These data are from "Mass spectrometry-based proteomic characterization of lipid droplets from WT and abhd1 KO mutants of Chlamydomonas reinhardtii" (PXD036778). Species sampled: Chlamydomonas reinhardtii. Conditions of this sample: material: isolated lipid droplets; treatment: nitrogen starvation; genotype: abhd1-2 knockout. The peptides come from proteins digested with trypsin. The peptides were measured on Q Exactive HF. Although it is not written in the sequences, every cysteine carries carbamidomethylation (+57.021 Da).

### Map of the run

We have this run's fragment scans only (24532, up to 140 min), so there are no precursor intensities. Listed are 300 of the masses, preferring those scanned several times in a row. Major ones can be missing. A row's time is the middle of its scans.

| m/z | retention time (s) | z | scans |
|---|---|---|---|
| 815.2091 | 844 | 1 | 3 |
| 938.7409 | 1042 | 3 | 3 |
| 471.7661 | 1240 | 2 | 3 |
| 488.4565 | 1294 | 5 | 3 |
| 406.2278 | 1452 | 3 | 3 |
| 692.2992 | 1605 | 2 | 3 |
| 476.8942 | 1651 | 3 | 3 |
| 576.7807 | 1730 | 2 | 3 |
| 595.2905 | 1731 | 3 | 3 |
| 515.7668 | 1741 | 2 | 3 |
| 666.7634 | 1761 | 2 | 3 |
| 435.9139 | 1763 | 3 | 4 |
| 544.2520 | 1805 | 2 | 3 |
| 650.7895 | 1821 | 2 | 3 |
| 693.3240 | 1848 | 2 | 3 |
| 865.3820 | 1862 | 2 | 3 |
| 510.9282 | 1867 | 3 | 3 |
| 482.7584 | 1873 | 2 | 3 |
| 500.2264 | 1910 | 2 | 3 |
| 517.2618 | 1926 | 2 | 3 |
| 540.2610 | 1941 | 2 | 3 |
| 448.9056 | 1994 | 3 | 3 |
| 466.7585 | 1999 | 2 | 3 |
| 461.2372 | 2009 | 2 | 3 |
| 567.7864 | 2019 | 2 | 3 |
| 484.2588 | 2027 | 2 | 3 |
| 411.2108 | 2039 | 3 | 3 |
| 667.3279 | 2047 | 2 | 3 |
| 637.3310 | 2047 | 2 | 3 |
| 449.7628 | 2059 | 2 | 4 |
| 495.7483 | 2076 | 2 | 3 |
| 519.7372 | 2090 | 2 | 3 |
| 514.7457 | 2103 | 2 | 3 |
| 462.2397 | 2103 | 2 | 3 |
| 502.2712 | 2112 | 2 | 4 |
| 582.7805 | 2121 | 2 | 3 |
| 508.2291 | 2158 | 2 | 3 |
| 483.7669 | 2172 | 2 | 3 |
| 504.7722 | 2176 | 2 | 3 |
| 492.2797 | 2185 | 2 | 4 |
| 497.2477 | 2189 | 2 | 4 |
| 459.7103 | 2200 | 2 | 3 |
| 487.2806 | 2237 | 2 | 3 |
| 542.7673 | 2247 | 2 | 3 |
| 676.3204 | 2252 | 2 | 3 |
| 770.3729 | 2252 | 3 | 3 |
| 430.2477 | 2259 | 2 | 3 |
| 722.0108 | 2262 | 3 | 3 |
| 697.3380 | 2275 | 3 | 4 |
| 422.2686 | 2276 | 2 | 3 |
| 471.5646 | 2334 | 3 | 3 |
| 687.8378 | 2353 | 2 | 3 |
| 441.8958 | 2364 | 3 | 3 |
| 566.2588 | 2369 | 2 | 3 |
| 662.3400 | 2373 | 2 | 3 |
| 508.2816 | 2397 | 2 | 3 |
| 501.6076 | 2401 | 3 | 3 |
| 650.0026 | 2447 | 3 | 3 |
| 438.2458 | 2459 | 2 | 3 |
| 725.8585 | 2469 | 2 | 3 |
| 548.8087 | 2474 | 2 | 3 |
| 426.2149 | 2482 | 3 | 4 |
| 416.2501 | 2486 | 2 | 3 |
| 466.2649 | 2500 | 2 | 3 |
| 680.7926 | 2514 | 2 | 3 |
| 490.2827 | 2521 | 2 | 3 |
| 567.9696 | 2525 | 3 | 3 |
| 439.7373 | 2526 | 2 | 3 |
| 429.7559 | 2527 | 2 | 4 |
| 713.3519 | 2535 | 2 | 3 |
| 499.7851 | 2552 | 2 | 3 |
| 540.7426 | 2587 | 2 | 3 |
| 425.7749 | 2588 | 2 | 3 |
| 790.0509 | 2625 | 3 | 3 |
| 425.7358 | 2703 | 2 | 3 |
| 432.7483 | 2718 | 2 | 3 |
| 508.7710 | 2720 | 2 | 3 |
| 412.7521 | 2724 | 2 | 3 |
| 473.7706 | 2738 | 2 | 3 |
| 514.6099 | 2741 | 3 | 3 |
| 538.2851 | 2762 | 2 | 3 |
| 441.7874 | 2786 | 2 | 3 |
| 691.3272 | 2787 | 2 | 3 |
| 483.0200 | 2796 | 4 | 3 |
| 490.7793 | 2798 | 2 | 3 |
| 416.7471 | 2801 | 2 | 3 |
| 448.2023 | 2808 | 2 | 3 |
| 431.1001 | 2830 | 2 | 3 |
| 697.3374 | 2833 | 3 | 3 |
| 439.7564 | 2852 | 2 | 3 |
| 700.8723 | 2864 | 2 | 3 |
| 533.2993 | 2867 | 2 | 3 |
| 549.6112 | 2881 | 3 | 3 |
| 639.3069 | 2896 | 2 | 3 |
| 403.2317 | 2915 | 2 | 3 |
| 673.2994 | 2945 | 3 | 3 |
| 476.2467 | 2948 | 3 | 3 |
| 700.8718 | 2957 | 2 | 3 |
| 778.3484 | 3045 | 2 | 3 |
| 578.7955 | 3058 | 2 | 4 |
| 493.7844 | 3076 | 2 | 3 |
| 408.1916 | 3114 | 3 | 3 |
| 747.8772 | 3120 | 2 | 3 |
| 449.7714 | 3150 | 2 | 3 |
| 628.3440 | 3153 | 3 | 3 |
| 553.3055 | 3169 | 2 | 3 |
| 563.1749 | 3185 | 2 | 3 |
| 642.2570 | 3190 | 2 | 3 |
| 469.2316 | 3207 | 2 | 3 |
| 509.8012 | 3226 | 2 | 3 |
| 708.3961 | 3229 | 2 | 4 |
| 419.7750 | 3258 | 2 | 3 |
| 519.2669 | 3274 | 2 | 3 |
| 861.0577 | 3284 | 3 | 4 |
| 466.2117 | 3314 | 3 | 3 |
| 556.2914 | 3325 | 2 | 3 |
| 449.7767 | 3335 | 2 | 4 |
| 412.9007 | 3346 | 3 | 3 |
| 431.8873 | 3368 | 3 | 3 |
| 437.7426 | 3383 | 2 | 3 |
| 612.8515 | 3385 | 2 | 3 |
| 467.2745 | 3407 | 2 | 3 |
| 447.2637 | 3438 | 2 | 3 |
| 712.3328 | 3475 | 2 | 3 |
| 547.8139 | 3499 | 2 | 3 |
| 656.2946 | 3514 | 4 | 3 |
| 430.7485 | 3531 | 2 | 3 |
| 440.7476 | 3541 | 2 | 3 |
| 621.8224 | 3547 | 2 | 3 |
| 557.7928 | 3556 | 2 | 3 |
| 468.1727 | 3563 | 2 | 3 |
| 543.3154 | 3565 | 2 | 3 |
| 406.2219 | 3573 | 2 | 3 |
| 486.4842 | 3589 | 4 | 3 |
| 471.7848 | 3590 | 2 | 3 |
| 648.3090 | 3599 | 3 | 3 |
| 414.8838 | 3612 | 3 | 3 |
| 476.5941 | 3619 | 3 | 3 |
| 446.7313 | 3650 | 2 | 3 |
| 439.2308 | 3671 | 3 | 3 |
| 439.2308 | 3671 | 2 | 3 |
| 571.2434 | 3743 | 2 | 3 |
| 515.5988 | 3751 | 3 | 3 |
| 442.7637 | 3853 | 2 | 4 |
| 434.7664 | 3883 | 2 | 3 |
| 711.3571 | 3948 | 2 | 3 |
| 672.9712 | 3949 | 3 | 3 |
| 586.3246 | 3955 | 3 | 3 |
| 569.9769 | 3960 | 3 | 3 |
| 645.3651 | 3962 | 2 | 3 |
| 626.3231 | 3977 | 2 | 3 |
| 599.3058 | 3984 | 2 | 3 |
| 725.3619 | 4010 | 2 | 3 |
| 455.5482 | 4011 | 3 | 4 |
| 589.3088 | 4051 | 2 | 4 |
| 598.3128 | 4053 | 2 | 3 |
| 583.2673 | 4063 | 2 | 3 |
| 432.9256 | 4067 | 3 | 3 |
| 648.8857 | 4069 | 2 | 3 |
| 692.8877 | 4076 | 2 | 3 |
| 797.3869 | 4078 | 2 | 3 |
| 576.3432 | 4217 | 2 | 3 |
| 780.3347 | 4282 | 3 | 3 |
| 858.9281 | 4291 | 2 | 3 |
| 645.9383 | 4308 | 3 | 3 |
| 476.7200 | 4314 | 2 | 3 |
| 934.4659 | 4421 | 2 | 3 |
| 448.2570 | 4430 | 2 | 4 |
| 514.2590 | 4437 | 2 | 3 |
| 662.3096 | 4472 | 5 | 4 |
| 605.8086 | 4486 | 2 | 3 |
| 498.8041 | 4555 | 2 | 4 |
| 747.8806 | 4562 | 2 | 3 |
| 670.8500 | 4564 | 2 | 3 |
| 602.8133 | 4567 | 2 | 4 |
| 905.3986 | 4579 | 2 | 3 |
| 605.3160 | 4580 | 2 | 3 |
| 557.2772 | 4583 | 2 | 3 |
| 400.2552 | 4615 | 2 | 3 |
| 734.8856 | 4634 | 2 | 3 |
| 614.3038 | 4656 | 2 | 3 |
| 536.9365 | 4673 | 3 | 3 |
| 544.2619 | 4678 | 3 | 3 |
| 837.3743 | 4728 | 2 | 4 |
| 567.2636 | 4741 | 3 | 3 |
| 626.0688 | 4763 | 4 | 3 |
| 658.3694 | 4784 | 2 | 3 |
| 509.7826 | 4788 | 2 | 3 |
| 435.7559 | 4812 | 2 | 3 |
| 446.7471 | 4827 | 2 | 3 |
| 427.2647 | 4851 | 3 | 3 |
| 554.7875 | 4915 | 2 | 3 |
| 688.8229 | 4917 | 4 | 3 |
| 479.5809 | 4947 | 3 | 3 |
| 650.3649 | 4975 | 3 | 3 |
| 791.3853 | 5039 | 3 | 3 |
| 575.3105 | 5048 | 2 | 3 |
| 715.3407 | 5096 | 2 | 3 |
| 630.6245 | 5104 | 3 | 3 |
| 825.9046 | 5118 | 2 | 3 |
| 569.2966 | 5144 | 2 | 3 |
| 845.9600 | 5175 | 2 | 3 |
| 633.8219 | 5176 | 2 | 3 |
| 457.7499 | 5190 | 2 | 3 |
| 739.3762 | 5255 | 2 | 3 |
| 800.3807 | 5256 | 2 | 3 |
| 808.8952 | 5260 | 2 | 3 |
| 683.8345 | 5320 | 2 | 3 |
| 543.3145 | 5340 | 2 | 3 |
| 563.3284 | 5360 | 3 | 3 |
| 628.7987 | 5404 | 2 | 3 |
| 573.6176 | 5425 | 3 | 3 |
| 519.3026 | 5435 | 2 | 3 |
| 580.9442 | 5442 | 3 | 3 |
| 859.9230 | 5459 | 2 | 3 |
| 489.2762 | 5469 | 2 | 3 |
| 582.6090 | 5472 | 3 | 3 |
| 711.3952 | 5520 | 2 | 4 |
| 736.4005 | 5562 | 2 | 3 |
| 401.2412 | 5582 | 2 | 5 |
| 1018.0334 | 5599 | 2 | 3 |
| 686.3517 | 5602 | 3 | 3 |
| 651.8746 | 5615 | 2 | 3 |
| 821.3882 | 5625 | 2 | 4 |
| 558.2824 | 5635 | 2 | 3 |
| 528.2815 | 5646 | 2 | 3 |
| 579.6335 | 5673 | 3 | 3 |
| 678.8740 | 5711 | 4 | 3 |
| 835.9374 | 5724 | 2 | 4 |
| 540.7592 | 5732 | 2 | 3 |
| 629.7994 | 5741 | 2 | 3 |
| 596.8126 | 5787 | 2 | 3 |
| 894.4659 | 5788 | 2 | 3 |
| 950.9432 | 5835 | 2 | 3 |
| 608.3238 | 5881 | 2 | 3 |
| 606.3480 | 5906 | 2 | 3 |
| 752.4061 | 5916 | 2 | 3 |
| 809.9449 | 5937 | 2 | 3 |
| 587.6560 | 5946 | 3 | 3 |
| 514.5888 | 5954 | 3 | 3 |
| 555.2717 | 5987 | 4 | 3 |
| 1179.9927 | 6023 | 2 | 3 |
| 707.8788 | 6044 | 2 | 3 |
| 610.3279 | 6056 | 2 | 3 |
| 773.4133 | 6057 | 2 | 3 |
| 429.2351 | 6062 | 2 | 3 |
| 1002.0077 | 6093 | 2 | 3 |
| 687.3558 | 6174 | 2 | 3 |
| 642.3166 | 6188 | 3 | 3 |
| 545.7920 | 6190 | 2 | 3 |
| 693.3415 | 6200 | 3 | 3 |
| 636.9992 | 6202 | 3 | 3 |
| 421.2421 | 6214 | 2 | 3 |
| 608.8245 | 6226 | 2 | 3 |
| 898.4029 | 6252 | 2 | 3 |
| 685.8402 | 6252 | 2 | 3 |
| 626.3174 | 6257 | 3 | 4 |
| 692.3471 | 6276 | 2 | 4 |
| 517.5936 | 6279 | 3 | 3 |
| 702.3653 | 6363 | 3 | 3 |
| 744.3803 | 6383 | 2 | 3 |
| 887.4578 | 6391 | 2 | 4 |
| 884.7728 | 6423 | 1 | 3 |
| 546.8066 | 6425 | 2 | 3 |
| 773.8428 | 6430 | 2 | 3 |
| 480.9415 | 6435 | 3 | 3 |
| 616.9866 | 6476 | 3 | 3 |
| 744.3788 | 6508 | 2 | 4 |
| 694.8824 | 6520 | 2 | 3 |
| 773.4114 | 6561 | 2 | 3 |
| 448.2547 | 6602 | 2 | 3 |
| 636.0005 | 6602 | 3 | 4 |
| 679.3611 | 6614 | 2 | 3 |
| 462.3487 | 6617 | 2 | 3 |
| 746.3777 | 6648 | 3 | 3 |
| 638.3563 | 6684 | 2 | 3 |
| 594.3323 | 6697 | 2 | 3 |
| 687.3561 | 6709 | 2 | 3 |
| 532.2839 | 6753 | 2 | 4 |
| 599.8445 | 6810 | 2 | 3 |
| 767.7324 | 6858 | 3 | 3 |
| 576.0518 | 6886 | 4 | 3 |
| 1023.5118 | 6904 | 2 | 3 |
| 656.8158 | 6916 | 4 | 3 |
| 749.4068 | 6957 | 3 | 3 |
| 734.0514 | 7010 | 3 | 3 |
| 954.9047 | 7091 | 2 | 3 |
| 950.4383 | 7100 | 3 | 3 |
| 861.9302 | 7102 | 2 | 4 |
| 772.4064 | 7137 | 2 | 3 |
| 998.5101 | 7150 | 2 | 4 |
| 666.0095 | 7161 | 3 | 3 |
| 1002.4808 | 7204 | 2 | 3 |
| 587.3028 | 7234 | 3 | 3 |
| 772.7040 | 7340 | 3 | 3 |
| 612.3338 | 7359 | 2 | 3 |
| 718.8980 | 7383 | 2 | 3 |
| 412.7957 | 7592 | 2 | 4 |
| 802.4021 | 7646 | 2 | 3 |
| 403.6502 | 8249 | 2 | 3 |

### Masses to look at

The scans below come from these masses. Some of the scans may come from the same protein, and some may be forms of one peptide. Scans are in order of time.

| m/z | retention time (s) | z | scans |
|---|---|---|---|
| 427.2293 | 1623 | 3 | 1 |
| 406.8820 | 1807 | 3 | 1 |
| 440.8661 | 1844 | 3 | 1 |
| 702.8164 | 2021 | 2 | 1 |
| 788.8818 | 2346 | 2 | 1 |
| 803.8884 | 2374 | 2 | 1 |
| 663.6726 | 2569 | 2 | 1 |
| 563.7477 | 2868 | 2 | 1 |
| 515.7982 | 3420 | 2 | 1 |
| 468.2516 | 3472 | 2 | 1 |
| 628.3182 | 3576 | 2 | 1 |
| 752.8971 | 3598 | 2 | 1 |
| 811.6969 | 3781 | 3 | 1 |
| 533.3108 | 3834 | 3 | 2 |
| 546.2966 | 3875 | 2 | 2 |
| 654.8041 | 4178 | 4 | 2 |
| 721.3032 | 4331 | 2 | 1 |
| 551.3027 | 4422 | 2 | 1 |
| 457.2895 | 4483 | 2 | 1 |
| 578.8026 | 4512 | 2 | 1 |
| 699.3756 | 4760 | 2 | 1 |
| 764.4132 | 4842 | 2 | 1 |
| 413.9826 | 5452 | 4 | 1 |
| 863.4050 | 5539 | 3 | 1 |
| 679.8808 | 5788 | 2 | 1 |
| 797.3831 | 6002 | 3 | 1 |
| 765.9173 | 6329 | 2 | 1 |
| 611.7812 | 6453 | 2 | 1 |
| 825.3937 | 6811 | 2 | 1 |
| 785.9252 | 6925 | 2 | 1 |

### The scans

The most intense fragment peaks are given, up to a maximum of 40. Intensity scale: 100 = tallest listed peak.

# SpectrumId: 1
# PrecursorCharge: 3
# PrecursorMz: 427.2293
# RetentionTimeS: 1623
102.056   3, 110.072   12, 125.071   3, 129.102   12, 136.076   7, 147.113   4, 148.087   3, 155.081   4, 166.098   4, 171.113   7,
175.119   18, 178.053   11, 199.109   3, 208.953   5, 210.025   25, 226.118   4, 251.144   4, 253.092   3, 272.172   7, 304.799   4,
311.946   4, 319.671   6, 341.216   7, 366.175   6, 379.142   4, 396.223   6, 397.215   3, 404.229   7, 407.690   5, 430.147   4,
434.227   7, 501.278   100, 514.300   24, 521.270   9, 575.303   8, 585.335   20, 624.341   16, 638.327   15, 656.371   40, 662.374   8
Assigned peaks: y1+ +R at 175.119, y4+ +GAT at 404.229, y5+ +P at 501.278, y5++ at 251.144, y6+ +H at 638.327, y6++ at 319.671, b4-H2O+ at 396.223, b4-NH3+ at 397.215, b6-H2O+ at 624.341, int(PG) at 155.081, int(PGA) at 226.118, int(DH) at 253.092, int(IDH) at 366.175, H immonium at 110.072
Top hit: QSVVIDHPGATR
ID confidence: probable, 90%
Lower-ranked matches: -
Protein: NSG13 protein (NSG13, Q65Z17)

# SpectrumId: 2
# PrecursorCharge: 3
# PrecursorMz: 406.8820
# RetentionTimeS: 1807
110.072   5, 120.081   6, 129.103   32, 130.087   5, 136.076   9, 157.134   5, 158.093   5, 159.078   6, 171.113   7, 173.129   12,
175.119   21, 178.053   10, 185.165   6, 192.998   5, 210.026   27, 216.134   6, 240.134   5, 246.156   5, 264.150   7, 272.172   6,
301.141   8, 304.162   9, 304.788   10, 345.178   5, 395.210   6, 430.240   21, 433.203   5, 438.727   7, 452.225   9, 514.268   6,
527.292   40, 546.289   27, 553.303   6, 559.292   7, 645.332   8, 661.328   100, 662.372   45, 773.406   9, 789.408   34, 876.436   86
Assigned peaks: y1+ +R at 175.119, y2+ +E at 304.162, y3+ +E at 433.203, y4+ +L at 546.289, y5+ +D at 661.328, y6+ +K at 789.408, y6++ at 395.210, y7+ +S at 876.436, y7++ at 438.727, y10++ +GAL at 559.292, b2+ +TG at 159.078, y1-NH3+ at 158.093, int(SK) at 216.134
Top hit: TGALSKDLEER
ID confidence: secure, 99%
Lower-ranked matches: -
Protein: Peroxisomal biogenesis factor 11 (CHLRE_12g540500v5, A0A2K3D6X8)

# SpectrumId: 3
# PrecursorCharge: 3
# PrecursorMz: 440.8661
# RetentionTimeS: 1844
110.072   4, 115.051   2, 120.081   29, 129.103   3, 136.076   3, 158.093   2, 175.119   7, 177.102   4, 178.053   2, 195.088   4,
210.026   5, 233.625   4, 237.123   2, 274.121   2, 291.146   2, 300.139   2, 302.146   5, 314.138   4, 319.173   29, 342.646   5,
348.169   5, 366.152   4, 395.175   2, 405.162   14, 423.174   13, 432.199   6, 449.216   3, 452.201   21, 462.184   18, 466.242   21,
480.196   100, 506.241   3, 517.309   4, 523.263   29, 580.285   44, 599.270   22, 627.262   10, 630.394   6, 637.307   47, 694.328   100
Assigned peaks: y1+ +R at 175.119, y3+ +GS at 319.173, y4+ +F at 466.242, y4++ at 233.625, y5+ +G at 523.263, y6+ +G at 580.285, y7+ +G at 637.307, y8+ +G at 694.328, b2+ +HG at 195.088, b5+ +GGG at 366.152, b6+ +G at 423.174, b7+ +G at 480.196, b8+ +F at 627.262, b8++ at 314.138, b9++ +G at 342.646, y1-NH3+ at 158.093, y3-NH3+ at 302.146, y4-NH3+ at 449.216, y5-NH3+ at 506.241, b6-H2O+ at 405.162, b7-H2O+ at 462.184, a7+ at 452.201, a8+ at 599.270, int(GG) at 115.051, H immonium at 110.072, F immonium at 120.081
Top hit: HGGGGGGFGGGGFGSR
ID confidence: secure, 99%
Lower-ranked matches: -
Protein: Keratin, type II cytoskeletal 2 epidermal (KRT2, P35908, Homo sapiens) (or a close relative), a common contaminant

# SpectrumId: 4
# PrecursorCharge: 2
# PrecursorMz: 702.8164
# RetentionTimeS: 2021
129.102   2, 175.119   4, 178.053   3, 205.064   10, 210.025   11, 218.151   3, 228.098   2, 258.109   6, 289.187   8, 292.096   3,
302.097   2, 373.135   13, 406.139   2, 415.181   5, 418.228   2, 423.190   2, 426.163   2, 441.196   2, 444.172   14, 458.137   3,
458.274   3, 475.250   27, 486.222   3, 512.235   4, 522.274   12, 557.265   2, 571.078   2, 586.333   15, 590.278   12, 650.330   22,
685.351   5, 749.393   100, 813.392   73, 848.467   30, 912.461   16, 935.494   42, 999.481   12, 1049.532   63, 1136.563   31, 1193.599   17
Assigned peaks: y1+ +R at 175.119, y4+ +SM(ox)L at 522.274, y5+ +Q at 650.330, y6+ +Y at 813.392, y7+ +V at 912.461, b2+ +M(ox)G at 205.064, b3+ +S at 292.096, b4+ +N at 406.139, y4-CH4SO+ at 458.274, y5-CH4SO+ at 586.333, y6-CH4SO+ at 749.393, y7-CH4SO+ at 848.467, y8-CH4SO+ at 935.494, y9-CH4SO+ at 1049.532, y10-CH4SO+ at 1136.563, y11-CH4SO+ at 1193.599, b3-CH4SO+ at 228.098
Top hit: M(ox)GSNSVYQSM(ox)LR
ID confidence: secure, 99%
Lower-ranked matches: -
Protein: Uncharacterized protein (CHLRE_06g260200v5, A8HXK7)

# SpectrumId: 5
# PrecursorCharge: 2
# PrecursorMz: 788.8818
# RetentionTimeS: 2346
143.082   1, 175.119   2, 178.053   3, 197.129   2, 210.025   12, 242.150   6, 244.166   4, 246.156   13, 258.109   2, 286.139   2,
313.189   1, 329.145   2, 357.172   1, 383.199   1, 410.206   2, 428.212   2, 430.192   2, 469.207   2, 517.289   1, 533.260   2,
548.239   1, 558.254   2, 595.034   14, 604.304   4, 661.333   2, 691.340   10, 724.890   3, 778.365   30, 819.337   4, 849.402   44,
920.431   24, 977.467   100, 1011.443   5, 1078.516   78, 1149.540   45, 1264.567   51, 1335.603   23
Assigned peaks: y1+ +R at 175.119, y2+ +A at 246.156, y5+ +ATD at 533.260, y6+ +A at 604.304, y7+ +S at 691.340, y8+ +S at 778.365, y9+ +A at 849.402, y10+ +A at 920.431, y11+ +G at 977.467, y12+ +T at 1078.516, y13+ +A at 1149.540, y14+ +D at 1264.567, y15+ +A at 1335.603, b2+ +AA at 143.082, b3+ +V at 242.150, b4+ +A at 313.189, b5+ +D at 428.212, b5-H2O+ at 410.206, int(ADA) at 258.109, int(VAD) at 286.139
Top hit: AAVADATGAASSAATDAR
ID confidence: probable, 95%
Lower-ranked matches: -
Protein: Uncharacterized protein (CHLRE_06g263250v5, A0A2K3DMT2)

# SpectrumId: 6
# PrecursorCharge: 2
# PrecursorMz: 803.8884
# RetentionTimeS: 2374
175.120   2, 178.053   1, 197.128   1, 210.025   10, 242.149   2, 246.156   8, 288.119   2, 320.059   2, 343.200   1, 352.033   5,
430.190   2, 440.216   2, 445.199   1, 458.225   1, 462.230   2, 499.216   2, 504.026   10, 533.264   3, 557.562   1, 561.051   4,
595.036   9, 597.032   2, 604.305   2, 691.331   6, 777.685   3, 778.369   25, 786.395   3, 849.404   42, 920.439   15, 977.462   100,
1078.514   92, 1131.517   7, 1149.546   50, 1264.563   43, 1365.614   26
Assigned peaks: y1+ +R at 175.120, y2+ +A at 246.156, y4+ +TD at 462.230, y5+ +A at 533.264, y6+ +A at 604.305, y7+ +S at 691.331, y8+ +S at 778.369, y9+ +A at 849.404, y10+ +A at 920.439, y11+ +G at 977.462, y12+ +T at 1078.514, y13+ +A at 1149.546, y14+ +D at 1264.563, y15+ +T at 1365.614, b3+ +AAV at 242.149, b4+ +T at 343.200, b5+ +D at 458.225, y4-NH3+ at 445.199, b5-H2O+ at 440.216, int(TDA) at 288.119
Top hit: AAVTDATGAASSAATDAR
ID confidence: probable, 95%
Lower-ranked matches: -
Protein: Uncharacterized protein (CHLRE_06g263250v5, A0A2K3DMT2)

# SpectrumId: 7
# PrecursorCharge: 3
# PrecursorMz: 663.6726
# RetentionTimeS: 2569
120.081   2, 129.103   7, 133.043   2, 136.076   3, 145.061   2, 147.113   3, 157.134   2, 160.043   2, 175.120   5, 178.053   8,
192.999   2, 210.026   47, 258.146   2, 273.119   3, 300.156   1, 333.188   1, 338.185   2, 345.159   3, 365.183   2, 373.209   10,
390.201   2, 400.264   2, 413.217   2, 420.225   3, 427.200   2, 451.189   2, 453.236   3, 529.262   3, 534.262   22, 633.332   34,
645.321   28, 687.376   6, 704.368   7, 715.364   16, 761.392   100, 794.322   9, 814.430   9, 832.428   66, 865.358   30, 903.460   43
Assigned peaks: y1+ +R at 175.120, y3+ +SA at 333.188, y4+ +S at 420.225, y5+ +N at 534.262, y6+ +V at 633.332, y7+ +A at 704.368, y8+ +G at 761.392, y9+ +A at 832.428, y10+ +A at 903.460, b5++ at 258.146, b7+ +EA at 715.364, b8+ +V at 814.430, int(SG) at 145.061, int(SGQ) at 273.119, int(VEA) at 300.156
Top hit: AKESVEAVSGQAAGAVNSSAR
ID confidence: secure, 99%
Lower-ranked matches: -
Protein: Uncharacterized protein (CHLRE_06g263250v5, A0A2K3DMT2)

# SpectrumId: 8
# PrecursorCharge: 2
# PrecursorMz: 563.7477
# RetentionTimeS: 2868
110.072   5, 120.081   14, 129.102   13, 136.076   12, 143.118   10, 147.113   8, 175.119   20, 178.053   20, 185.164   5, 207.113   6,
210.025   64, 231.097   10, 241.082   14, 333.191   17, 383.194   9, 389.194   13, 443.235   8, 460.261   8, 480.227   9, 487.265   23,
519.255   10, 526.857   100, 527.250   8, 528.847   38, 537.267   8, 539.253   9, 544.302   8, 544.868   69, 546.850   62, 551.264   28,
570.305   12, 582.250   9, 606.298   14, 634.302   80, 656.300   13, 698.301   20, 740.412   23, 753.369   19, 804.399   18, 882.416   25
Assigned peaks: y1+ +K at 147.113, y2+ +W at 333.191, y3+ +M(ox) at 480.227, y4+ +A at 551.264, y5+ +M(ox) at 698.301, y1-H2O+ at 129.102, y4-CH4SO+ at 487.265, y5-CH4SO+ at 634.302, b2-H2O+ at 241.082, a2+ at 231.097
Top hit: EEGIM(ox)AM(ox)WK
ID confidence: probable, 90%
Lower-ranked matches: -
Protein: Uncharacterized protein (CHLRE_06g260200v5, A8HXK7)

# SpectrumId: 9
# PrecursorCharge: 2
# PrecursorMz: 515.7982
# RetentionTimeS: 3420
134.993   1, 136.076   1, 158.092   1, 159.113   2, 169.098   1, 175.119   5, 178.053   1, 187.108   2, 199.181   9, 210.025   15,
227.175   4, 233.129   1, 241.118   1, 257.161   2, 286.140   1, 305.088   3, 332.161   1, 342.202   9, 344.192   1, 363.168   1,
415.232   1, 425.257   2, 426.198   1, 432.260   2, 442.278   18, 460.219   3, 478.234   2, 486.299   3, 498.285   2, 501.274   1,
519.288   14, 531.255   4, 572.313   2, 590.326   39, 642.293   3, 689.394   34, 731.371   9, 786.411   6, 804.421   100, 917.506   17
Assigned peaks: y1+ +R at 175.119, y4+ +ASV at 432.260, y5+ +S at 519.288, y6+ +A at 590.326, y7+ +V at 689.394, y8+ +D at 804.421, y9+ +L at 917.506, b2+ +LL at 227.175, b3+ +D at 342.202, y1-NH3+ at 158.092, y2-NH3+ at 257.161, y3-NH3+ at 344.192, y4-NH3+ at 415.232, y5-H2O+ at 501.274, y6-H2O+ at 572.313, y8-H2O+ at 786.411, a2+ at 199.181, int(SV-CO) at 159.113, int(SV-H2O) at 169.098, int(SV) at 187.108, int(DVA) at 286.140
Top hit: LLDVASASVR
ID confidence: secure, 99%
Lower-ranked matches: -
Protein: Uncharacterized protein (CHLRE_10g420000v5, A0A2K3D943)

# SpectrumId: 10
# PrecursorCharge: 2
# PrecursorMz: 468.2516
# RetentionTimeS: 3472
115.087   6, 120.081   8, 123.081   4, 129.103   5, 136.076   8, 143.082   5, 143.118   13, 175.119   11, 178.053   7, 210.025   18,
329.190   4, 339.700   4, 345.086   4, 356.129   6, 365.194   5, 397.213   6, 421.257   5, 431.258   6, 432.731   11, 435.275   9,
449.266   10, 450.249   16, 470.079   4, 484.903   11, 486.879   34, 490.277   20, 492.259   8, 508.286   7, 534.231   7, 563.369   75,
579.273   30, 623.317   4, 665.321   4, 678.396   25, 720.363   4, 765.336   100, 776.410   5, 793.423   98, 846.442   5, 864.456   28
Assigned peaks: y4+ at 563.369, y5+ +D at 678.396, y5++ at 339.700, y6+ +D at 793.423, y6++ at 397.213, y7+ +A at 864.456, y7++ at 432.731, b2+ +AA at 143.082, y1-H2O+ at 129.103, y7-H2O+ at 846.442, a2+ at 115.087, int(DDFR) at 534.231, F immonium at 120.081
Top hit: AADDFRLK
ID confidence: favoured, 75%
Lower-ranked matches: AADDFRIK (outside chance, 25%)
Protein: Keratin, type I cytoskeletal 10 (KRT10, P13645, Homo sapiens) (or a close relative), a common contaminant

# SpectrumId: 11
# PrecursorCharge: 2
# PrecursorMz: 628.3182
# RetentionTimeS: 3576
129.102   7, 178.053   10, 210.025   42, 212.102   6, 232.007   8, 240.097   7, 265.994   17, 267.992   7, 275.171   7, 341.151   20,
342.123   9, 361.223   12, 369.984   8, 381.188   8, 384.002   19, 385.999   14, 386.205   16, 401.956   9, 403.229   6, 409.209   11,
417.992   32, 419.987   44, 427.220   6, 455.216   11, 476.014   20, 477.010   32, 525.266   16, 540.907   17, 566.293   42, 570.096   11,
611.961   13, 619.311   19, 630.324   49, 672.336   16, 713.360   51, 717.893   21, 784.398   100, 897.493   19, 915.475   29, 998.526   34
Assigned peaks: y2+ +QK at 275.171, y3+ +Q at 403.229, y4+ +Y at 566.293, y5+ +F at 713.360, y6+ +A at 784.398, y8+ +TL at 998.526, y1-H2O+ at 129.102, y3-NH3+ at 386.205, b2-H2O+ at 240.097, b4-NH3+ at 455.216, b5-H2O+ at 525.266, b6-H2O+ at 672.336, precursor-H2O++ at 619.311
Top hit: QETLAFYQQK
ID confidence: secure, 99%
Lower-ranked matches: -
Protein: ATP synthase subunit b, chloroplastic (atpF, Q8HTL5)

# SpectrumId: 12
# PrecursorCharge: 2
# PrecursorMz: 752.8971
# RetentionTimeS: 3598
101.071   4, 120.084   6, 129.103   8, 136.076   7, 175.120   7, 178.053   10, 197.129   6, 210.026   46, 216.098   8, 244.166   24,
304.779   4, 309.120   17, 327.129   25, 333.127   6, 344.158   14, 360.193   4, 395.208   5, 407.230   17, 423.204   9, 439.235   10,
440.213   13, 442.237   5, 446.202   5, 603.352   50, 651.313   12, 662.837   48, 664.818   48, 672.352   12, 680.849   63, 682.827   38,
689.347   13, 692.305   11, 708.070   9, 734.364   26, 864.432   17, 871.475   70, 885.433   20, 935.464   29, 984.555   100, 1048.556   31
Assigned peaks: y2+ +PK at 244.166, y3+ +Y at 407.230, y5+ +PV at 603.352, y7+ +NM(ox) at 864.432, y8+ +A at 935.464, y9+ +L at 1048.556, b2+ +QS at 216.098, b3+ +Q at 344.158, y1-H2O+ at 129.103, y8-CH4SO+ at 871.475, y9-CH4SO+ at 984.555, b3-NH3+ at 327.129, b4-H2O+ at 439.235, b4-NH3+ at 440.213, a1+ at 101.071, int(PVY) at 360.193, Y immonium at 136.076
Top hit: QSQILANM(ox)PVYPK
ID confidence: secure, 99%
Lower-ranked matches: -
Protein: Uncharacterized protein (CHLRE_12g530800v5, A0A2K3D4T0)

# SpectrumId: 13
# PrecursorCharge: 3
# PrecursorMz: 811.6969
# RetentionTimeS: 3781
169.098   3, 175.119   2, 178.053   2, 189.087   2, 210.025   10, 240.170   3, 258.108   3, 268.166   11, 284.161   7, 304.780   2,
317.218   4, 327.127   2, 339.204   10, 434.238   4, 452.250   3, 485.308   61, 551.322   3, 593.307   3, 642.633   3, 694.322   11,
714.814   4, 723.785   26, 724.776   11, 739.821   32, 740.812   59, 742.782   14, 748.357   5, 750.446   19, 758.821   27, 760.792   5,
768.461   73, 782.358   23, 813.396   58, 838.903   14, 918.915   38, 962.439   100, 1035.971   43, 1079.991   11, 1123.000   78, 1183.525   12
Assigned peaks: y1+ +R at 175.119, y8+ at 694.322, y15+ at 1183.525, y18++ +SRH at 782.358, y19++ +L at 838.903, y20++ +C at 918.915, y21++ +S at 962.439, y22++ +F at 1035.971, y24++ +SS at 1123.000, b2+ +ST at 189.087, b15++ at 739.821, b3-H2O+ at 258.108
Top hit: STSSFSCLSRHGGGGGGFGGGGFGSR
ID confidence: probable, 90%
Lower-ranked matches: -
Protein: Keratin, type II cytoskeletal 2 epidermal (KRT2, P35908, Homo sapiens) (or a close relative), a common contaminant

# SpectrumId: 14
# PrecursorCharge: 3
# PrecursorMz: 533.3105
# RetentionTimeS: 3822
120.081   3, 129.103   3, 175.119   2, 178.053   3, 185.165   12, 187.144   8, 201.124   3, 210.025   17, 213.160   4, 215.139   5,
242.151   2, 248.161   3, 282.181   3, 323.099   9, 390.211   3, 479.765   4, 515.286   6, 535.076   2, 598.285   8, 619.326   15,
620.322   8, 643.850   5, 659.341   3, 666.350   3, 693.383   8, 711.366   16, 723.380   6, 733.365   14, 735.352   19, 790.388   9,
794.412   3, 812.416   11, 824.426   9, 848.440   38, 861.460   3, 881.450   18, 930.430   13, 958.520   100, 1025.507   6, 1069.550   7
Assigned peaks: y2+ +TK at 248.161, y6+ at 733.365, y7+ +K at 861.460, y8+ +P at 958.520, y8++ at 479.765, y11++ +SLQ at 643.850, y12++ +V at 693.383, b2+ +LV at 213.160, y1-H2O+ at 129.103, y9-NH3+ at 1069.550, a2+ at 185.165, int(PKDQE) at 598.285, int(PKDQEL) at 711.366
Top hit: LVVSLQPKDQELTK
ID confidence: probable, 90%
Lower-ranked matches: -
Protein: Peroxisomal biogenesis factor 11 (CHLRE_12g540500v5, A0A2K3D6X8)

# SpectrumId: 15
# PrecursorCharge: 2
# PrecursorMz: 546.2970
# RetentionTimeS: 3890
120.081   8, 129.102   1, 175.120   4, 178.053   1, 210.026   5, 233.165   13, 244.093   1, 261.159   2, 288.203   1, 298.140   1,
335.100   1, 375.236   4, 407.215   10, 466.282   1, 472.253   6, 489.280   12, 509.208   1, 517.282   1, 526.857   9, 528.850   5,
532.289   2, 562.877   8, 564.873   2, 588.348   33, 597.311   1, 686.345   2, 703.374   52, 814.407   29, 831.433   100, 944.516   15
Assigned peaks: y1+ +R at 175.120, y2+ +L at 288.203, y3+ +S at 375.236, y4+ +N at 489.280, y5+ +V at 588.348, y6+ +D at 703.374, y7+ +Q at 831.433, y8+ +L at 944.516, b2+ +FL at 261.159, y4-NH3+ at 472.253, y6-NH3+ at 686.345, y7-NH3+ at 814.407, y7-H2O++ at 407.215, a2+ at 233.165, int(QD) at 244.093, F immonium at 120.081
Top hit: FLQDVNSLR
ID confidence: secure, 99%
Lower-ranked matches: -
Protein: Peroxisomal biogenesis factor 11 (CHLRE_12g540500v5, A0A2K3D6X8)

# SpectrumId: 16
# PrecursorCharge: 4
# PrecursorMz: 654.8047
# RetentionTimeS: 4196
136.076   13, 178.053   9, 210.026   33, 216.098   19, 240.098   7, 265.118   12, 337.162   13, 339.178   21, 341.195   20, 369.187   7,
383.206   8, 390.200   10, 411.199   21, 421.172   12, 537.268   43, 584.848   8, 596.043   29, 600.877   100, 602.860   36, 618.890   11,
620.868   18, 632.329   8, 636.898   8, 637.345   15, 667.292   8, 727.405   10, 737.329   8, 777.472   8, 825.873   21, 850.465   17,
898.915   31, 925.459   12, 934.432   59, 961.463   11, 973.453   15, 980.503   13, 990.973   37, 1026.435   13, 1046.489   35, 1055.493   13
Assigned peaks: y3+ +NEK at 390.200, y4+ +F at 537.268, y14++ at 898.915, y15++ +A at 934.432, y16++ +L at 990.973, b2+ +SQ at 216.098, y5-H2O+ at 737.329, y13-NH3++ at 825.873, y17-NH3++ at 1046.489, int(QYE) at 421.172, Y immonium at 136.076
Top hit: SQYEQLAEQNRKDAEAW(diox)FNEK
ID confidence: outside chance, 35%
Lower-ranked matches: -
Protein: Keratin, type I cytoskeletal 10 (KRT10, P13645, Homo sapiens) (or a close relative), a common contaminant, if the peptide is right

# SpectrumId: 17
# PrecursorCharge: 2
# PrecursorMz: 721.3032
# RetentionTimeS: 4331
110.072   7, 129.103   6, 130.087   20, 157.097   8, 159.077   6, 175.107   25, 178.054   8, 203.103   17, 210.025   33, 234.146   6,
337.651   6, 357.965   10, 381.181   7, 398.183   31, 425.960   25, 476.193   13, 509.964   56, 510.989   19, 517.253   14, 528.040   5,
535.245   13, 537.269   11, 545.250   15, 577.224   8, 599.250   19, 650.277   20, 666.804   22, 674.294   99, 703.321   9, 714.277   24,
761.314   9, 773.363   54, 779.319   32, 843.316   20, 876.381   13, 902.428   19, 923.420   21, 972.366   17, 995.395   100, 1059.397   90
Assigned peaks: -
Top hit: none found

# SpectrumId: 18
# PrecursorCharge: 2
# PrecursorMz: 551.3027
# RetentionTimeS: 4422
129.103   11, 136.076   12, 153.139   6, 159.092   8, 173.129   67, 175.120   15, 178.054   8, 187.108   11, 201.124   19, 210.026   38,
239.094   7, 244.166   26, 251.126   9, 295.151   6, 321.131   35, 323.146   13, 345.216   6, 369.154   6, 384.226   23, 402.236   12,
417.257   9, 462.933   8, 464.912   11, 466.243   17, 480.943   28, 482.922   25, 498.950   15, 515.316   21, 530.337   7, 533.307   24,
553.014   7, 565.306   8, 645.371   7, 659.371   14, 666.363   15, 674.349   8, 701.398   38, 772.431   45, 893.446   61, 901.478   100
Assigned peaks: y2+ +PK at 244.166, y3+ +T at 345.216, y4+ +G at 402.236, y5+ +L at 515.316, y6+ +W at 701.398, y7+ +A at 772.431, y8+ +E at 901.478, b2+ +TV at 201.124, y1-H2O+ at 129.103, y4-H2O+ at 384.226, a2+ at 173.129, W immonium at 159.092
Top hit: TVEAWLGTPK
ID confidence: secure, 99%
Lower-ranked matches: -
Protein: AAA+ ATPase domain-containing protein (CHLRE_03g144967v5, A0A2K3DV76)

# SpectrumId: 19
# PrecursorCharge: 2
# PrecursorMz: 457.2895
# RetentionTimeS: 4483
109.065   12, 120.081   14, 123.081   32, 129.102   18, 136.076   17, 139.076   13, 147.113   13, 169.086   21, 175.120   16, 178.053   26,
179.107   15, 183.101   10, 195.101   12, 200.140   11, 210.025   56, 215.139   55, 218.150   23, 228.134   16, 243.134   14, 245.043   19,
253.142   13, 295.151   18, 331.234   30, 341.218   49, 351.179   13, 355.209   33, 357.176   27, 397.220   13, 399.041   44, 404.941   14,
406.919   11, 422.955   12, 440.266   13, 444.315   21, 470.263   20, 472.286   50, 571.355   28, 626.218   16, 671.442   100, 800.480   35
Assigned peaks: y1+ +K at 147.113, y2+ +A at 218.150, y3+ +L at 331.234, y4+ +L at 444.315, y6+ +NL at 671.442, y7+ +E at 800.480, b2+ +LE at 243.134, b3+ +N at 357.176, b4+ +L at 470.263, y1-H2O+ at 129.102, y2-H2O+ at 200.140, a2+ at 215.139, int(NLL) at 341.218
Top hit: LENLLLAK
ID confidence: secure, 99%
Lower-ranked matches: -
Protein: Gliding motility related CaM kinase (CHLRE_16g665364v5, Q6V8K6)

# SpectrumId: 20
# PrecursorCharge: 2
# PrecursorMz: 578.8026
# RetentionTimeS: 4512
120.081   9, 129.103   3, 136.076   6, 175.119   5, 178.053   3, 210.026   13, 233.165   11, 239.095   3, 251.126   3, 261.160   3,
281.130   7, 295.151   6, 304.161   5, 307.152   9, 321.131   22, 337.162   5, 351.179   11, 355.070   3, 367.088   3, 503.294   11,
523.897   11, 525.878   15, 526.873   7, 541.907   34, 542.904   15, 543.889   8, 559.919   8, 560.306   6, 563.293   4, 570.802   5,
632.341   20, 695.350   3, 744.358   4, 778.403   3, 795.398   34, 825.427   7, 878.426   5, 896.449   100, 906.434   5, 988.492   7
Assigned peaks: y1+ +R at 175.119, y4+ +QLS at 503.294, y5+ +E at 632.341, y6+ +Y at 795.398, y7+ +T at 896.449, b2+ +FL at 261.160, b7-NH3+ at 878.426, a2+ at 233.165, F immonium at 120.081, Y immonium at 136.076
Top hit: FLTYEQLSR
ID confidence: secure, 99%
Lower-ranked matches: -
Protein: Mitochondrial carrier protein (CHLRE_03g202400v5, A0A2K3DZB9)

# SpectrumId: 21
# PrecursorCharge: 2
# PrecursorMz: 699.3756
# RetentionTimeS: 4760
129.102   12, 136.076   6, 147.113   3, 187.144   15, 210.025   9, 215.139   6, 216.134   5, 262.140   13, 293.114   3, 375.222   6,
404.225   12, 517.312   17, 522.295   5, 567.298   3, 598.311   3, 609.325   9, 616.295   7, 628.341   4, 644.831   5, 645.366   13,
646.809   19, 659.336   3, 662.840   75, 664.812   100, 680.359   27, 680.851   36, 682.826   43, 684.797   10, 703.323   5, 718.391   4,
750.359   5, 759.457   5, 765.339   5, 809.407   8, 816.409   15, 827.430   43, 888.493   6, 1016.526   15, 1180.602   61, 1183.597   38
Assigned peaks: y1+ +K at 147.113, y2+ +D at 262.140, y3+ +I at 375.222, y4+ +F at 522.295, y5+ +S at 609.325, y6+ +A at 680.359, y7+ +F at 827.430, y10+ +NNK at 1183.597, b2+ +TL at 215.139, b6+ at 718.391, y1-H2O+ at 129.102, y7-H2O+ at 809.407, a2+ at 187.144
Top hit: TLNNKFASFIDK
ID confidence: secure, 99%
Lower-ranked matches: -
Protein: Keratin, type II cytoskeletal 2 epidermal (KRT2, P35908, Homo sapiens) (or a close relative), a common contaminant

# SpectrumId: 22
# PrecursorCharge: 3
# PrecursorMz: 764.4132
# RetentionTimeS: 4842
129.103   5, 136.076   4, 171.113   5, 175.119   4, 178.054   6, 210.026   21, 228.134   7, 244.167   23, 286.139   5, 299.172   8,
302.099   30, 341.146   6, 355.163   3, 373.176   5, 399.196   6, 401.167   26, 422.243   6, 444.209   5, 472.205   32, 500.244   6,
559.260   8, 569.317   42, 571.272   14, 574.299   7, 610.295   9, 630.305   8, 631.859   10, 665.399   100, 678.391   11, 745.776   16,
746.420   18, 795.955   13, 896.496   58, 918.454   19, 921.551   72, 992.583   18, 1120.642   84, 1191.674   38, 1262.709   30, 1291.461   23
Assigned peaks: -
Top hit: unknown

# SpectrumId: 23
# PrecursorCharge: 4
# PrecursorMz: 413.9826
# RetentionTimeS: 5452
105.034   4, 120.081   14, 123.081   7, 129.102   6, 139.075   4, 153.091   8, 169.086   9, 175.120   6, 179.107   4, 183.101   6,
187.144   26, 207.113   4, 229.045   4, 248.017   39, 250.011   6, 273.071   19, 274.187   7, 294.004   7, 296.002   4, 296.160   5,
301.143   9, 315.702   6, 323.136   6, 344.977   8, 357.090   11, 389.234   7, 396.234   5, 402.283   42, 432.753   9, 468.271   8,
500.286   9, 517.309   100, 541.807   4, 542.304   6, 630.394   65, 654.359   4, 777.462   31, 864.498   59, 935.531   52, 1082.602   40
Compared with scan 21, this peptide measures about 255.16 Da heavier. Shifted by that mass: scan 21's y1+ to 402.283 (y3+ here), y2+ to 517.309 (y4+ here), y3+ to 630.394 (y5+ here), y4+ to 777.462 (y6+ here), y5+ to 864.498 (y7+ here).
Assigned peaks: y1+ +R at 175.120, y2+ +V at 274.187, y3+ +K at 402.283, y4+ +D at 517.309, y5+ +I at 630.394, y5++ at 315.702, y6+ +F at 777.462, y6++ at 389.234, y7+ +S at 864.498, y7++ at 432.753, y8+ +A at 935.531, y8++ at 468.271, y9+ +F at 1082.602, y9++ at 541.807, y4-NH3+ at 500.286, y11-NH3++ at 654.359, a2+ at 187.144, F immonium at 120.081
Top hit: TLNNKFASFIDKVR
ID confidence: secure, 99%
Lower-ranked matches: -
Protein: Keratin, type II cytoskeletal 2 epidermal (KRT2, P35908, Homo sapiens) (or a close relative), a common contaminant

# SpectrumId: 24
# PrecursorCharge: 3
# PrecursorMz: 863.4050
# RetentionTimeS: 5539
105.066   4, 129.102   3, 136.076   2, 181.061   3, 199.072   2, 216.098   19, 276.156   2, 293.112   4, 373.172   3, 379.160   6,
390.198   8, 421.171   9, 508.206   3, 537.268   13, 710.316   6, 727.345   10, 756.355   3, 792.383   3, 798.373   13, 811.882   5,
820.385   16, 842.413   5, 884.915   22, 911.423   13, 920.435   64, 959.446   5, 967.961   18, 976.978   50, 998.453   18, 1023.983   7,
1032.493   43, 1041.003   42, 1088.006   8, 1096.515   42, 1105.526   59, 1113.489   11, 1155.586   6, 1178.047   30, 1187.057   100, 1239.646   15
Assigned peaks: y2+ +EK at 276.156, y3+ +N at 390.198, y4+ +F at 537.268, y5+ +W(kyn) at 727.345, y6+ +A at 798.373, y8+ +AE at 998.453, y9+ +D at 1113.489, y12++ +NRK at 756.355, y14++ +EQ at 884.915, y15++ +A at 920.435, y16++ +L at 976.978, y17++ +Q at 1041.003, y18++ +E at 1105.526, y19++ +Y at 1187.057, b2+ +SQ at 216.098, b3+ +Y at 379.160, b4+ +E at 508.206, b7+ +QLA at 820.385, y1-H2O+ at 129.102, y3-NH3+ at 373.172, y5-NH3+ at 710.316, y13-NH3++ at 811.882, y15-H2O++ at 911.423, y16-H2O++ at 967.961, y17-NH3++ at 1032.493, y18-H2O++ at 1096.515, y19-H2O++ at 1178.047, b2-NH3+ at 199.072, a7+ at 792.383, int(YE) at 293.112, int(QYE) at 421.171, Y immonium at 136.076
Top hit: SQYEQLAEQNRKDAEAW(kyn)FNEK
ID confidence: probable, 90%
Lower-ranked matches: -
Protein: Keratin, type I cytoskeletal 10 (KRT10, P13645, Homo sapiens) (or a close relative), a common contaminant

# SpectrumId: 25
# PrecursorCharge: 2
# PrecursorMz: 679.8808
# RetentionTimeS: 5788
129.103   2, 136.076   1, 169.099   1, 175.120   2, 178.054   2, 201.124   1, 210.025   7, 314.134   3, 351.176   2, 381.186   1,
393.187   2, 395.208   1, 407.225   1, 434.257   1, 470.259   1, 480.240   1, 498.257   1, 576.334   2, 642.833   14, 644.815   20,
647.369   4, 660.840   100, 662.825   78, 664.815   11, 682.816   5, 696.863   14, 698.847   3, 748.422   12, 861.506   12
Assigned peaks: y4+ at 434.257, y6+ +AA at 576.334, y7+ +A at 647.369, y8+ +T at 748.422, y9+ +L at 861.506, b2+ +AP at 169.099, b5+ +ESL at 498.257, y1-H2O+ at 129.103, b5-H2O+ at 480.240, a5+ at 470.259
Top hit: APESLLTAAASTVK
ID confidence: probable, 90%
Lower-ranked matches: -
Protein: Uncharacterized protein (CHLRE_02g140900v5, A0A2K3E441)

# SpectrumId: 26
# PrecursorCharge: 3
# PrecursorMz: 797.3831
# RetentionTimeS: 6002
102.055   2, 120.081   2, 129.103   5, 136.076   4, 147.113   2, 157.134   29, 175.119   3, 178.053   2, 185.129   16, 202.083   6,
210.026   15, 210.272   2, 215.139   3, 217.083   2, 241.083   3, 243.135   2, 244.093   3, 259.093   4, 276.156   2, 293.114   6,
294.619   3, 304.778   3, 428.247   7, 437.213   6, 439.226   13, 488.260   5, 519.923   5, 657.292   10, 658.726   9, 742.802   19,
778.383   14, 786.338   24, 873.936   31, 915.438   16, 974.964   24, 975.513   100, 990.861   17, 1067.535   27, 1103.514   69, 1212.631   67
Assigned peaks: y1+ +K at 147.113, y2+ +E at 276.156, y3+ +Y at 439.226, y4+ +W(diox) at 657.292, y5+ +E at 786.338, y9+ at 1212.631, y13++ at 873.936, y17++ at 1103.514, b2+ +AL at 185.129, y1-H2O+ at 129.103, a2+ at 157.134, int(SN) at 202.083, int(LE-CO) at 215.139, int(ES) at 217.083, int(EE-H2O) at 241.083, int(LE) at 243.135, int(EE) at 259.093, int(YE) at 293.114, E immonium at 102.055, Y immonium at 136.076
Top hit: ALEESNYELEGKIKEW(diox)YEK
ID confidence: uncertain, 40%
Lower-ranked matches: -
Protein: Keratin, type I cytoskeletal 10 (KRT10, P13645, Homo sapiens) (or a close relative), a common contaminant, if the peptide is right

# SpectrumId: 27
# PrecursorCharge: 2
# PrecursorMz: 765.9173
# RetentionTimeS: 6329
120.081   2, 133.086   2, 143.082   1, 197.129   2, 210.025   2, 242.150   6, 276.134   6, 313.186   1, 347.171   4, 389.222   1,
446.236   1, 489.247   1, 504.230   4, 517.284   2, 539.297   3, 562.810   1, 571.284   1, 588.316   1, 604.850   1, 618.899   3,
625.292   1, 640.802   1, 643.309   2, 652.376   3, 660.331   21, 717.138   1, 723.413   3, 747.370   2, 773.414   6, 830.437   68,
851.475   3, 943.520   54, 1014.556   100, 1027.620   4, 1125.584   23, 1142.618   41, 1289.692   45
Assigned peaks: y5+ at 504.230, y6+ +R at 660.331, y7+ +I at 773.414, y8+ +G at 830.437, y9+ +L at 943.520, y10+ +A at 1014.556, y11+ +Q at 1142.618, y12+ +F at 1289.692, b2+ +AA at 143.082, b3+ +V at 242.150, b4+ +F at 389.222, b5+ +Q at 517.284, b6+ +A at 588.316, b10+ at 1027.620, y6-NH3+ at 643.309, y11-NH3+ at 1125.584, y11-H2O++ at 562.810, b6-NH3+ at 571.284, int(FQ) at 276.134, int(QAL) at 313.186, int(FQA) at 347.171, F immonium at 120.081
Top hit: AAVFQALGIRPDTTA
ID confidence: secure, 99%
Lower-ranked matches: -
Protein: Uncharacterized protein (CHLRE_10g420000v5, A0A2K3D943)

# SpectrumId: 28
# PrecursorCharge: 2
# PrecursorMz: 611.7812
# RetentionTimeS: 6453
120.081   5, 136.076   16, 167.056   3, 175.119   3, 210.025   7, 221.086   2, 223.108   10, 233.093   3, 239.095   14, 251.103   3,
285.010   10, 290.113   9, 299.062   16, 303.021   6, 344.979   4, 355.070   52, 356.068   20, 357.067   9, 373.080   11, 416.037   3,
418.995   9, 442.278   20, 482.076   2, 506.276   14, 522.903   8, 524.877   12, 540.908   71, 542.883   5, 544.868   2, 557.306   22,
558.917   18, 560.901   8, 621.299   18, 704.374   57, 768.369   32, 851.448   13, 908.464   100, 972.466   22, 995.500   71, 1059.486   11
Assigned peaks: y1+ +R at 175.119, y4+ +ALM(ox) at 506.276, y5+ +D at 621.299, y6+ +F at 768.369, y8+ +GF at 972.466, y9+ +S at 1059.486, b2+ +YS at 251.103, y4-CH4SO+ at 442.278, y5-CH4SO+ at 557.306, y6-CH4SO+ at 704.374, y8-CH4SO+ at 908.464, y9-CH4SO+ at 995.500, b2-H2O+ at 233.093, b3-H2O+ at 290.113, a2+ at 223.108, F immonium at 120.081, Y immonium at 136.076
Top hit: YSGFFDALM(ox)R
ID confidence: secure, 99%
Lower-ranked matches: -
Protein: Uncharacterized protein (CHLRE_06g260200v5, A8HXK7)

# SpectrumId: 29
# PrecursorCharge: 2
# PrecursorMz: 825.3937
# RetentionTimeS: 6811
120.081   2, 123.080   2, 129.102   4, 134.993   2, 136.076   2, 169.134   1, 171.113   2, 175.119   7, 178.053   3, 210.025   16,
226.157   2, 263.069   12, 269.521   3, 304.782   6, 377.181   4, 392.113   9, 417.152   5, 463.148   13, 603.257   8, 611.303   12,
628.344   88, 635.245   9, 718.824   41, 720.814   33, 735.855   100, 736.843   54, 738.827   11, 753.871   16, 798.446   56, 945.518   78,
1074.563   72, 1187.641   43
Assigned peaks: y1+ +R at 175.119, y6+ at 628.344, y8+ +GL at 798.446, y9+ +F at 945.518, y10+ +E at 1074.563, y11+ +L at 1187.641, b2+ +M(ox)D at 263.069, b3+ +E at 392.113, b4+ +A at 463.148, int(GL) at 171.113, F immonium at 120.081
Top hit: M(ox)DEALEFGLPGVAER
ID confidence: secure, 99%
Lower-ranked matches: -
Protein: AAA+ ATPase domain-containing protein (CHLRE_03g144967v5, A0A2K3DV76)

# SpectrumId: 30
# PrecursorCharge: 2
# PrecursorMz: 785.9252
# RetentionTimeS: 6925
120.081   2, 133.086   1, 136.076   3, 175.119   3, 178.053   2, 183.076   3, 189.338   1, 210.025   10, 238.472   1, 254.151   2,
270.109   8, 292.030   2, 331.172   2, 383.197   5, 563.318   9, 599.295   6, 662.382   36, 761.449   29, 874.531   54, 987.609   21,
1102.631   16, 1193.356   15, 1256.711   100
Assigned peaks: y1+ +R at 175.119, y5+ at 563.318, y6+ +V at 662.382, y7+ +V at 761.449, y8+ +L at 874.531, y9+ +L at 987.609, y10+ +D at 1102.631, y12+ +PG at 1256.711, b2-H2O+ at 183.076, int(PGD) at 270.109
Top hit: EANPGDLLVVTSSIR
ID confidence: secure, 99%
Lower-ranked matches: -
Protein: Uncharacterized protein (CHLRE_01g001950v5, A0A2K3E4R7)

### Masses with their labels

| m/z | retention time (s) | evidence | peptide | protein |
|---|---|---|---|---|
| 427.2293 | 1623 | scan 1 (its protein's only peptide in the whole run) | QSVVIDHPGATR | NSG13 (rests on one peptide) |
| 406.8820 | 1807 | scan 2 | TGALSKDLEER | Peroxisomal biogenesis factor 11 (A0A2K3D6X8) |
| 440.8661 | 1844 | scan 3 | HGGGGGGFGGGGFGSR | KRT2 of Homo sapiens (or a close relative), a contaminant |
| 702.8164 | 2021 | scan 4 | M(ox)GSNSVYQSM(ox)LR | Uncharacterized protein (A8HXK7) |
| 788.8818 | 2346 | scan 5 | AAVADATGAASSAATDAR | Uncharacterized protein (A0A2K3DMT2) |
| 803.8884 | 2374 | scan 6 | AAVTDATGAASSAATDAR | Uncharacterized protein (A0A2K3DMT2) |
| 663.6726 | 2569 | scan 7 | AKESVEAVSGQAAGAVNSSAR | Uncharacterized protein (A0A2K3DMT2) |
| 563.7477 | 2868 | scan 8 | EEGIM(ox)AM(ox)WK | Uncharacterized protein (A8HXK7) |
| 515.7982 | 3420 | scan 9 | LLDVASASVR | Uncharacterized protein (A0A2K3D943) |
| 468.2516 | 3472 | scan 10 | AADDFRLK (I or L uncertain) | KRT10 of Homo sapiens (or a close relative), a contaminant |
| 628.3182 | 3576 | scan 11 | QETLAFYQQK | atpF |
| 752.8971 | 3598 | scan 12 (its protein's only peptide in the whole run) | QSQILANM(ox)PVYPK | Uncharacterized protein (A0A2K3D4T0) (rests on one peptide) |
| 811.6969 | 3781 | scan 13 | STSSFSCLSRHGGGGGGFGGGGFGSR | KRT2 of Homo sapiens (or a close relative), a contaminant |
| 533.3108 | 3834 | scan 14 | LVVSLQPKDQELTK | Peroxisomal biogenesis factor 11 (A0A2K3D6X8) |
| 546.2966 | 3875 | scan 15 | FLQDVNSLR | Peroxisomal biogenesis factor 11 (A0A2K3D6X8) |
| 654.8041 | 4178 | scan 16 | SQYEQLAEQNRKDAEAW(diox)FNEK (only a guess) | KRT10 of Homo sapiens (or a close relative), a contaminant, if the peptide is right |
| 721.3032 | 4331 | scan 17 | unlabelled | - |
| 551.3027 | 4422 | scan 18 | TVEAWLGTPK | AAA+ ATPase domain-containing protein (A0A2K3DV76) |
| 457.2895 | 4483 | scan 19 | LENLLLAK | Gliding motility related CaM kinase (Q6V8K6) |
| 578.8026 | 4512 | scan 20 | FLTYEQLSR | Mitochondrial carrier protein (A0A2K3DZB9) |
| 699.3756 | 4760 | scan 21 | TLNNKFASFIDK | KRT2 of Homo sapiens (or a close relative), a contaminant |
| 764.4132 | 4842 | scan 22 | unlabelled | - |
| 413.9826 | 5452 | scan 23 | TLNNKFASFIDKVR | KRT2 of Homo sapiens (or a close relative), a contaminant |
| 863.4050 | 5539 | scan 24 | SQYEQLAEQNRKDAEAW(kyn)FNEK | KRT10 of Homo sapiens (or a close relative), a contaminant |
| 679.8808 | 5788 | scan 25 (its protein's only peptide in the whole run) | APESLLTAAASTVK | Uncharacterized protein (A0A2K3E441) (rests on one peptide) |
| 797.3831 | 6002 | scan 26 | ALEESNYELEGKIKEW(diox)YEK (only a guess) | KRT10 of Homo sapiens (or a close relative), a contaminant, if the peptide is right |
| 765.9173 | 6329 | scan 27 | AAVFQALGIRPDTTA | Uncharacterized protein (A0A2K3D943) |
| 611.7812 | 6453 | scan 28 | YSGFFDALM(ox)R | Uncharacterized protein (A8HXK7) |
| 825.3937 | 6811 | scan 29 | M(ox)DEALEFGLPGVAER | AAA+ ATPase domain-containing protein (A0A2K3DV76) |
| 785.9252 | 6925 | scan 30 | EANPGDLLVVTSSIR | Uncharacterized protein (A0A2K3E4R7) |

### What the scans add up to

- Scans 2, 14 and 15: 3 peptides of Peroxisomal biogenesis factor 11 (CHLRE_12g540500v5, A0A2K3D6X8). These scans cover residues 35-48, 69-77 and 111-121 of its 237 residues.
- Scans 3, 13, 21 and 23: 4 peptides of Keratin, type II cytoskeletal 2 epidermal (KRT2, P35908, Homo sapiens), a common contaminant. These scans cover residues 36-61 and 184-197 of its 639 residues.
- Scans 4, 8 and 28: 3 peptides of Uncharacterized protein (CHLRE_06g260200v5, A8HXK7). These scans cover residues 87-98, 249-258 and 262-270 of its 311 residues.
- Scans 5, 6 and 7: 3 peptides of Uncharacterized protein (CHLRE_06g263250v5, A0A2K3DMT2). These scans cover residues 55-75, 418-435 and 698-715 of its 3721 residues.
- Scans 9 and 27: 2 peptides of Uncharacterized protein (CHLRE_10g420000v5, A0A2K3D943). These scans cover residues 137-146 and 165-179 of its 179 residues.
- Scans 10 and 24: 2 peptides of Keratin, type I cytoskeletal 10 (KRT10, P13645, Homo sapiens), a common contaminant. These scans cover residues 230-237 and 323-343 of its 584 residues. Scans 16 and 26 may belong here too.
- Scans 18 and 29: 2 peptides of AAA+ ATPase domain-containing protein (CHLRE_03g144967v5, A0A2K3DV76). These scans cover residues 281-290 and 472-486 of its 621 residues.